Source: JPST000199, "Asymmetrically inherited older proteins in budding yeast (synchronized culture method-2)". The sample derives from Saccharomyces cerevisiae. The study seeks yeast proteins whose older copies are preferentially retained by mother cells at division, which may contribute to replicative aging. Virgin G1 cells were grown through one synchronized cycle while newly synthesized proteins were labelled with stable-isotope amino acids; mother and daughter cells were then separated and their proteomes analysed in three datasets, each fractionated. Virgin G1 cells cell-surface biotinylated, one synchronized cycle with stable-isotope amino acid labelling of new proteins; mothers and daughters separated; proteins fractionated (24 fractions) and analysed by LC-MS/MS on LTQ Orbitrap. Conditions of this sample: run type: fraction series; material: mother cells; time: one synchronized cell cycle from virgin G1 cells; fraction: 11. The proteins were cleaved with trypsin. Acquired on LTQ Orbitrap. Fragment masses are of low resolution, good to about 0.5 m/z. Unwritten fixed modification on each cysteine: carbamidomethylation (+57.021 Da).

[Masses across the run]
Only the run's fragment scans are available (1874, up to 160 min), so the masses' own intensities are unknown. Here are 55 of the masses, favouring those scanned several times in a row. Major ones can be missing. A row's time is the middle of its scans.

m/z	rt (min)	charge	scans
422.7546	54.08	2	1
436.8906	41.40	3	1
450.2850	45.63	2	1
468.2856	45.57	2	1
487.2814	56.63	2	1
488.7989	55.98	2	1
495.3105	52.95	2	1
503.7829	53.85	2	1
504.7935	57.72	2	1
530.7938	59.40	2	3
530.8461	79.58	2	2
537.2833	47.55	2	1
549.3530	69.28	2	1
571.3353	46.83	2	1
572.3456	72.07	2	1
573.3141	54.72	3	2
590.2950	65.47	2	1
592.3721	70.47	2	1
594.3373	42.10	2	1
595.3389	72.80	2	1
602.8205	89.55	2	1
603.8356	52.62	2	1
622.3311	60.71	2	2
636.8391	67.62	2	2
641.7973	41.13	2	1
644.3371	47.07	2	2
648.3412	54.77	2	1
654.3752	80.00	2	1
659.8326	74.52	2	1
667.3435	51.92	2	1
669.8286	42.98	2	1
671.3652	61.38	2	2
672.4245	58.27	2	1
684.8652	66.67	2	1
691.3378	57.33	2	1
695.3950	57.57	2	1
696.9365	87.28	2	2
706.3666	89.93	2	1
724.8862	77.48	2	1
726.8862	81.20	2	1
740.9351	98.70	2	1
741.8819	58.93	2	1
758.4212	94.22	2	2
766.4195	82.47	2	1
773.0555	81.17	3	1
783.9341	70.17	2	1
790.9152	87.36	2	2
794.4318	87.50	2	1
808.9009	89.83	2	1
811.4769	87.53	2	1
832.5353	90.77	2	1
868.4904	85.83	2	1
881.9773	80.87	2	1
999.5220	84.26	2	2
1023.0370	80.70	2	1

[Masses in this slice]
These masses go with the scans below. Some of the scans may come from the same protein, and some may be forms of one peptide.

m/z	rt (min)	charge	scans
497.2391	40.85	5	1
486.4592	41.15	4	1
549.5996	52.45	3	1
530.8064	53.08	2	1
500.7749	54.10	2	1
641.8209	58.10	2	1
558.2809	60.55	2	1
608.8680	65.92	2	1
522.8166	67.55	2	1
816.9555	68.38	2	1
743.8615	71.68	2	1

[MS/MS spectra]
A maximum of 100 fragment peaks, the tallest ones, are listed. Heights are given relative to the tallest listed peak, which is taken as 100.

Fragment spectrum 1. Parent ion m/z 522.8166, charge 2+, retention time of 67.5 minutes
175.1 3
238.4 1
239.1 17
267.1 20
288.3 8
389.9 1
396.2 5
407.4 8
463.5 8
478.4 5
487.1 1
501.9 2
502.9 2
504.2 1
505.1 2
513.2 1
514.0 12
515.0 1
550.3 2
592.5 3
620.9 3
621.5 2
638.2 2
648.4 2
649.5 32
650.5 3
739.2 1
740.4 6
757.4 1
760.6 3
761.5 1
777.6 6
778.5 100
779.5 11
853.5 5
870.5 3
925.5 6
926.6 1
Proposed sequence: VSPTKMIIR
Chance of being right: 95%
Close rivals: nothing close
Labelled peaks: 175.1: y1, 267.1: y4++ or b3-NH3, 288.3: y2, 514.0: p-H2O++, 740.4: b7-NH3, 757.4: b7, 853.5: b8-NH3, 870.5: b8

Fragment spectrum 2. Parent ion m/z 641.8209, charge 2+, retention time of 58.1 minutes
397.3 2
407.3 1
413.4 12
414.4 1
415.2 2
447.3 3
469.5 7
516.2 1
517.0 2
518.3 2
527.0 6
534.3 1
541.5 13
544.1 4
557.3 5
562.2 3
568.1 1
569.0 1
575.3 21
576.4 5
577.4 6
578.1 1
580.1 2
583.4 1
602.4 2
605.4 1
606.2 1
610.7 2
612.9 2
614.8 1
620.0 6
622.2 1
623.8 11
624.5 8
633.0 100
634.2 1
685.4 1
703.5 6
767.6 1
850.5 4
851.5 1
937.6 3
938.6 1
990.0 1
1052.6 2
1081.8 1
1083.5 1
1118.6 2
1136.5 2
Proposed sequence: ETDSFKPPSFK
Chance of being right: 99%
Close rivals: nothing close
Labelled peaks: 415.2: b4-H2O, 469.5: y8++, 527.0: y9++, 557.3: y5-H2O, 562.2: b5-H2O, 575.3: y5, 576.4: y5 isotope, 577.4: y10++, 580.1: b5, 633.0: p-H2O++, 703.5: y6, 850.5: y7, 851.5: y7 isotope, 937.6: y8, 938.6: y8 isotope, 1052.6: y9, 1118.6: b10-H2O, 1136.5: b10

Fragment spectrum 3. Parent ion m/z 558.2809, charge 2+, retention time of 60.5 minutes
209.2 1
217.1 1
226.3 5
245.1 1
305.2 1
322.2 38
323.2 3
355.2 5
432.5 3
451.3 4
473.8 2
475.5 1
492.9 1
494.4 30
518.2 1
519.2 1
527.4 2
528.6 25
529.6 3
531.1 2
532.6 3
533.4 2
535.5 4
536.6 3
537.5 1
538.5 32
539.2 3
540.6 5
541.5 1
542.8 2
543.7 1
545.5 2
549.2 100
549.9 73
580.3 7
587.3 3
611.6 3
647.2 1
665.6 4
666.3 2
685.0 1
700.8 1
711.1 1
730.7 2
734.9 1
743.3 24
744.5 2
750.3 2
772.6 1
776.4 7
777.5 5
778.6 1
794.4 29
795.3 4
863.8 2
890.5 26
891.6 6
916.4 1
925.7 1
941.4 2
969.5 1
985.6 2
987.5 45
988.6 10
Proposed sequence: KPFYEEFR
Chance of being right: 99%
Close rivals: nothing close
Labelled peaks: 226.3: b2, 322.2: y2, 355.2: b3-H2O, 451.3: y3, 494.4: y7++, 549.2: p-H2O++, 580.3: y4, 743.3: y5, 744.5: y5 isotope, 776.4: b6-H2O, 794.4: b6, 795.3: b6 isotope, 890.5: y6, 891.6: y6 isotope, 941.4: b7, 987.5: y7, 988.6: y7 isotope

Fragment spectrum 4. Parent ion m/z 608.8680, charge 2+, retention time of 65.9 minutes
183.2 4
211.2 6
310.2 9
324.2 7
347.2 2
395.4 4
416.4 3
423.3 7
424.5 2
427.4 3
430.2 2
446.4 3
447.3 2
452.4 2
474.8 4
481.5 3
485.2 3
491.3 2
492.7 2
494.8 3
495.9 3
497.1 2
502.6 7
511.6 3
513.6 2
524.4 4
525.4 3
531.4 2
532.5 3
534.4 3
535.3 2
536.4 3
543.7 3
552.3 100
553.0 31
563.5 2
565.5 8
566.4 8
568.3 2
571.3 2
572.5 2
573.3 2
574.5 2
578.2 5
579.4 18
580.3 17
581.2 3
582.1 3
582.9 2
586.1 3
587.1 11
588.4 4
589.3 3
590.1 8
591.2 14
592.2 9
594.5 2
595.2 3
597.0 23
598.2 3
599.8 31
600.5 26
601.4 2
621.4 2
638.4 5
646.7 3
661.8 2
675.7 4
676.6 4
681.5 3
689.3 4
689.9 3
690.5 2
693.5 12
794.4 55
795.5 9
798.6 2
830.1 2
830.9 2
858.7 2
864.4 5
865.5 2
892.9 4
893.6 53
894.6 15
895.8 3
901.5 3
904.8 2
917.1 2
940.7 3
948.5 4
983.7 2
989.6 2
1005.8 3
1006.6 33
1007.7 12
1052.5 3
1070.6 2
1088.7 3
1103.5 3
Proposed sequence: IPIVTNPESLK[+6.0201]
Chance of being right: 99%
Close rivals: nothing close
Labelled peaks: 183.2: a2, 211.2: b2, 324.2: b3, 395.4: a4, 423.3: b4, 424.5: b4 isotope, 524.4: b5, 552.3: y10++, 579.4: y5, 599.8: p-H2O++, 621.4: b6-NH3, 638.4: b6, 693.5: y6, 794.4: y7, 795.5: y7 isotope, 893.6: y8, 894.6: y8 isotope, 1006.6: y9, 1007.7: y9 isotope

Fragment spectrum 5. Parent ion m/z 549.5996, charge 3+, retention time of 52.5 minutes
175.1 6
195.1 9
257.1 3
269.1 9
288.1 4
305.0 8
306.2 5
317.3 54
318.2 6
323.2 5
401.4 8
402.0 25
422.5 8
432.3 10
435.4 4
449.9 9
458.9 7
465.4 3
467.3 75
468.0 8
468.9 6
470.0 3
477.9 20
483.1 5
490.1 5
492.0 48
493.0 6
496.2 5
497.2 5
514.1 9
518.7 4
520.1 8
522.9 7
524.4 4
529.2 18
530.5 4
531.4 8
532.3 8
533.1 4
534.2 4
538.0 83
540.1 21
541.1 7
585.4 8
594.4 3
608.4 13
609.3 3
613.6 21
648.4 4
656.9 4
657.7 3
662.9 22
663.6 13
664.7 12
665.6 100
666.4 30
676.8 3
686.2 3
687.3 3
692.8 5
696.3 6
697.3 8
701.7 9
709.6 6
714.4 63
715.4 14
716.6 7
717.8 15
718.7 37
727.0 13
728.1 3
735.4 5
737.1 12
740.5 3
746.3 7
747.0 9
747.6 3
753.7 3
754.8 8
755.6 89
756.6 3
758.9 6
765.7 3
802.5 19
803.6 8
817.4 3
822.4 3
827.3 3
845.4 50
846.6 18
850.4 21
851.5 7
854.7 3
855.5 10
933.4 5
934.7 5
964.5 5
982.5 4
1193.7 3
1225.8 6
Proposed sequence: HGQVYEMHLNDAAR[+6.0201]
Chance of being right: 99%
Close rivals: nothing close
Labelled peaks: 195.1: b2, 402.0: y7++, 467.3: y8++, 492.0: b8++, 585.4: b5, 613.6: y10++, 662.9: b11++ or y11++, 665.6: y6, 696.3: b6-H2O, 697.3: b6-NH3, 714.4: b6, 715.4: b6 isotope, 727.0: y12++, 755.6: y13++, 802.5: y7, 803.6: y7 isotope, 845.4: b7, 846.6: b7 isotope, 933.4: y8, 982.5: b8, 1225.8: y10

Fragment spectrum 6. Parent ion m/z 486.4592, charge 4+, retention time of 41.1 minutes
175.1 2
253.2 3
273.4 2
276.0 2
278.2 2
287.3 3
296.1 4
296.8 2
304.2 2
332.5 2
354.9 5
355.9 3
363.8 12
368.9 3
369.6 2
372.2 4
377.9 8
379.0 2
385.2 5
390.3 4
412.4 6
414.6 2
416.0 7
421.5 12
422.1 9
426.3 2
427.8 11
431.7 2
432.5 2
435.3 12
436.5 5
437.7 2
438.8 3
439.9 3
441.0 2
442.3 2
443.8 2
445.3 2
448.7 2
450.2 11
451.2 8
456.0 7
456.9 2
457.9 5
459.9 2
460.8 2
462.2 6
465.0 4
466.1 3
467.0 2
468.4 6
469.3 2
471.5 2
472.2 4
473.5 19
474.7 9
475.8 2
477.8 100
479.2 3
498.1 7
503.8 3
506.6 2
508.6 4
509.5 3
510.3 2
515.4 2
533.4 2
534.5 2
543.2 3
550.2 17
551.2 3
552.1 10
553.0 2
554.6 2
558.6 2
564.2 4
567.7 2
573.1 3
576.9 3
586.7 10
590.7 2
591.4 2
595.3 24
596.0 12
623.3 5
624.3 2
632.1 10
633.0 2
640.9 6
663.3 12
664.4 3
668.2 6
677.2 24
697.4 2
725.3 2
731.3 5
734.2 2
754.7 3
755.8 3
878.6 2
Proposed sequence: DHHSNYSSHSQIDMER
Chance of being right: 99%
Close rivals: nothing close
Labelled peaks: 175.1: y1, 253.2: b2, 304.2: y2, 377.9: b6++, 421.5: b7++, 427.8: b11+++, 435.3: y3, 436.5: y3 isotope, 550.2: y4, 551.2: y4 isotope, 552.1: y9++, 595.3: y10++, 632.1: b11-H2O++ or b11-NH3++, 663.3: y5, 664.4: y5 isotope, 677.2: y11++

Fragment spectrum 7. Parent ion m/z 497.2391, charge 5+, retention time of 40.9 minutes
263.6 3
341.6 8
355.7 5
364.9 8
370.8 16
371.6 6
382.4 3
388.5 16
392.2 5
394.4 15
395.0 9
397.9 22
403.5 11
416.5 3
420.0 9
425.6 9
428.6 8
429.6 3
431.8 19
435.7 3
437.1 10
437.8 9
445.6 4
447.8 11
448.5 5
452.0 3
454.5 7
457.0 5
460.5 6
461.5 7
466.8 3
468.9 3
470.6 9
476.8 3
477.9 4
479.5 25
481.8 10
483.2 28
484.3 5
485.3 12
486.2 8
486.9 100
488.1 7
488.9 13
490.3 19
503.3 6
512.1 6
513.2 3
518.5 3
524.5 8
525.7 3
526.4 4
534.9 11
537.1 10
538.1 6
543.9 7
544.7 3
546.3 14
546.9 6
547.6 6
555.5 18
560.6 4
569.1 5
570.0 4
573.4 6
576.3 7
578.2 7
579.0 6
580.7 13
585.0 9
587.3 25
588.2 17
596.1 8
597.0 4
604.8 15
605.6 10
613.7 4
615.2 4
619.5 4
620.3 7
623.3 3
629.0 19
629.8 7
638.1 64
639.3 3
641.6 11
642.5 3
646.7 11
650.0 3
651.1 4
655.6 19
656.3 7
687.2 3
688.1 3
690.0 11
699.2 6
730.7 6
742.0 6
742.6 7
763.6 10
Proposed sequence: KHSFQEHQSVTSETNTDEHIK
Chance of being right: 99%
Close rivals: nothing close
Labelled peaks: 447.8: b7++, 526.4: y4, 555.5: b9++, 587.3: y10++, 604.8: b10++, 638.1: y11++, 655.6: b11++, 763.6: b13++

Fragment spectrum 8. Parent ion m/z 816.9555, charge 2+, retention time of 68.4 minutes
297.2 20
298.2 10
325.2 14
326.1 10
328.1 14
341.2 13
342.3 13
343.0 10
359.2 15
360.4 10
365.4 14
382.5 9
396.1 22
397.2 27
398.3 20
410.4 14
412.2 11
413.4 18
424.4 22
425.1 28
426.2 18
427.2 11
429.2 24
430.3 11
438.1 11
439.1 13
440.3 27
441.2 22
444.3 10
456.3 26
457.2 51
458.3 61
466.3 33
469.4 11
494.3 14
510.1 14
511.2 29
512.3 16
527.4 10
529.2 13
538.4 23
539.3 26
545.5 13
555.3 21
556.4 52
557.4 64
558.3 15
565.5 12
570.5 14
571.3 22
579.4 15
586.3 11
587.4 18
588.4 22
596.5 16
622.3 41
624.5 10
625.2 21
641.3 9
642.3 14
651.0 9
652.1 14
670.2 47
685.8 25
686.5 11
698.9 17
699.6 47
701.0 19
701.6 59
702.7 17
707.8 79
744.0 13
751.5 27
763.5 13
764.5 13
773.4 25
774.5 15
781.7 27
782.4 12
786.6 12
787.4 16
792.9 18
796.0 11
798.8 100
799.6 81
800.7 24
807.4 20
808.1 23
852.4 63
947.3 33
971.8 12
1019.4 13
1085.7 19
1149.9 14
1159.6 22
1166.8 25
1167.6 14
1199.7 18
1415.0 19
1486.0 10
Proposed sequence: not identified

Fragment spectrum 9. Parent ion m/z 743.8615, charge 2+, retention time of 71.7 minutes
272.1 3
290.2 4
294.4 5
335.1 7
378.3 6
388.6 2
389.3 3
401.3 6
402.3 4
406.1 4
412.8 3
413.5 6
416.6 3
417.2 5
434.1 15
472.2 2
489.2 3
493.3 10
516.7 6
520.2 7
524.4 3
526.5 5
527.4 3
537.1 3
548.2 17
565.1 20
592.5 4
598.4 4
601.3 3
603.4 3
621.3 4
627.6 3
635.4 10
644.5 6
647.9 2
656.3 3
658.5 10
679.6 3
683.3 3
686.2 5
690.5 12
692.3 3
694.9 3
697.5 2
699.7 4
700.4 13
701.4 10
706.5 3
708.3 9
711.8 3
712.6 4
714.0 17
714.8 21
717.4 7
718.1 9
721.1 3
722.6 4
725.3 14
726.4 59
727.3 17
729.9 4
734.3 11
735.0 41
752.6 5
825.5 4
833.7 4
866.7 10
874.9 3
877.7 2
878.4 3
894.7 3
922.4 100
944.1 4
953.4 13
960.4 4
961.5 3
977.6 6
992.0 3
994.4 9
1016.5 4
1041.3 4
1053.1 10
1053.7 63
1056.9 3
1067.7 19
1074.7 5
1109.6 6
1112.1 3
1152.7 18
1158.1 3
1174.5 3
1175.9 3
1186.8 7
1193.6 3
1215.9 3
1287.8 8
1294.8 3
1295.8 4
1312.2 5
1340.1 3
Proposed sequence: GNYVMPNLVDACK[+6.0201]
Chance of being right: 99%
Close rivals: nothing close
Labelled peaks: 335.1: b3, 406.1: a4, 417.2: b4-NH3, 434.1: b4, 537.1: a5, 548.2: b5-NH3, 565.1: b5, 598.4: y5, 658.5: y11++, 735.0: p-H2O++, 922.4: y8, 1053.7: y9, 1152.7: y10, 1174.5: b11

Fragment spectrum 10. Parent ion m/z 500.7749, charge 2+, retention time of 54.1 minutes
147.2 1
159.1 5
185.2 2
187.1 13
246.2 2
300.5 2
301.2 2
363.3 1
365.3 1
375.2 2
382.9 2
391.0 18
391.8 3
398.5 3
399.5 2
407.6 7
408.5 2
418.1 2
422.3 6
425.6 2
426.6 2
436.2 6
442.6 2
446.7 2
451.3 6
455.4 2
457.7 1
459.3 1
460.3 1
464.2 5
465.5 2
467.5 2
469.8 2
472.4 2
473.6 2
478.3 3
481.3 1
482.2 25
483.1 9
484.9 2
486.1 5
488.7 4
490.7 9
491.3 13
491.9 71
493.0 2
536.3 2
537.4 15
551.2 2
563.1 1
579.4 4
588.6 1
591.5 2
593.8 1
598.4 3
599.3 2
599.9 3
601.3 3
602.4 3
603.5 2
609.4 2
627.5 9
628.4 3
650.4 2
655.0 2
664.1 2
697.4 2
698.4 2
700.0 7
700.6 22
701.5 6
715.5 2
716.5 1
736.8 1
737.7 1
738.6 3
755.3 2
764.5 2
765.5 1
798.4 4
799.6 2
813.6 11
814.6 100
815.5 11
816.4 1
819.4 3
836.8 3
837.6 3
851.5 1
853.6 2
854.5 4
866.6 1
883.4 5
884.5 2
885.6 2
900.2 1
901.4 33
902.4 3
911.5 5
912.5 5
Proposed sequence: VSNYDGLVK[+6.0201]
Chance of being right: 99%
Close rivals: nothing close
Labelled peaks: 159.1: a2, 187.1: b2, 301.2: b3, 422.3: y4, 464.2: b4, 491.9: p-H2O++, 537.4: y5, 579.4: b5, 700.6: y6, 701.5: y6 isotope, 814.6: y7, 815.5: y7 isotope, 883.4: y8-H2O, 901.4: y8, 902.4: y8 isotope

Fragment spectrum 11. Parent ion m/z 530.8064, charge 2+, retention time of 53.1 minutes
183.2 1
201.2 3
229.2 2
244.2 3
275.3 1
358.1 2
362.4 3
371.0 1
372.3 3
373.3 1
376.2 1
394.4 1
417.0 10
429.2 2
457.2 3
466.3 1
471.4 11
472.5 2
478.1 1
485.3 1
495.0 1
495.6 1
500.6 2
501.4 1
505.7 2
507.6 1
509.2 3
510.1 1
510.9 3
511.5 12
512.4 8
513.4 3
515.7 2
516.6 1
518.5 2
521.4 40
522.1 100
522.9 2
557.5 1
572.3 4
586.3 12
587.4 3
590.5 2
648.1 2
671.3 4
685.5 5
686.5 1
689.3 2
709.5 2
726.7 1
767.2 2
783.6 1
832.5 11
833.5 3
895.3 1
Proposed sequence: EVFVDVKPK
Chance of being right: 99%
Close rivals: nothing close
Labelled peaks: 201.2: a2, 229.2: b2, 244.2: y2, 372.3: y3, 417.0: y7++, 471.4: y4, 472.5: y4 isotope, 522.1: p-H2O++, 572.3: b5-H2O, 586.3: y5, 587.4: y5 isotope, 671.3: b6-H2O, 685.5: y6, 686.5: y6 isotope, 832.5: y7, 833.5: y7 isotope

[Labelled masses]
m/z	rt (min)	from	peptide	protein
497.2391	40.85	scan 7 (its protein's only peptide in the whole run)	KHSFQEHQSVTSETNTDEHIK	EBP2 (rests on one peptide)
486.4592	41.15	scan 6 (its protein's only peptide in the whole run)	DHHSNYSSHSQIDMER	PFF1 (or a close relative) (rests on one peptide)
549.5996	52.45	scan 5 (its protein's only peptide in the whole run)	HGQVYEMHLNDAAR[+6.0201]	ABZ1 (rests on one peptide)
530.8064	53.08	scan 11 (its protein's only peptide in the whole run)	EVFVDVKPK	RPC25 (rests on one peptide)
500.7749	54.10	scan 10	VSNYDGLVK[+6.0201]	MES1
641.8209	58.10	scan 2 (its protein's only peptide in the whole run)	ETDSFKPPSFK	DRE2 (rests on one peptide)
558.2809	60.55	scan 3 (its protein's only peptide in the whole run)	KPFYEEFR	IXR1 (rests on one peptide)
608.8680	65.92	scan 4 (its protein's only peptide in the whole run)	IPIVTNPESLK[+6.0201]	HFI1 (rests on one peptide)
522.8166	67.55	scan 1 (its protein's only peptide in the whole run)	VSPTKMIIR	DBF4 (rests on one peptide)
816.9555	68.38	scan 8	unassigned	-
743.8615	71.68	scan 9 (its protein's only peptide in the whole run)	GNYVMPNLVDACK[+6.0201]	IMP4 (rests on one peptide)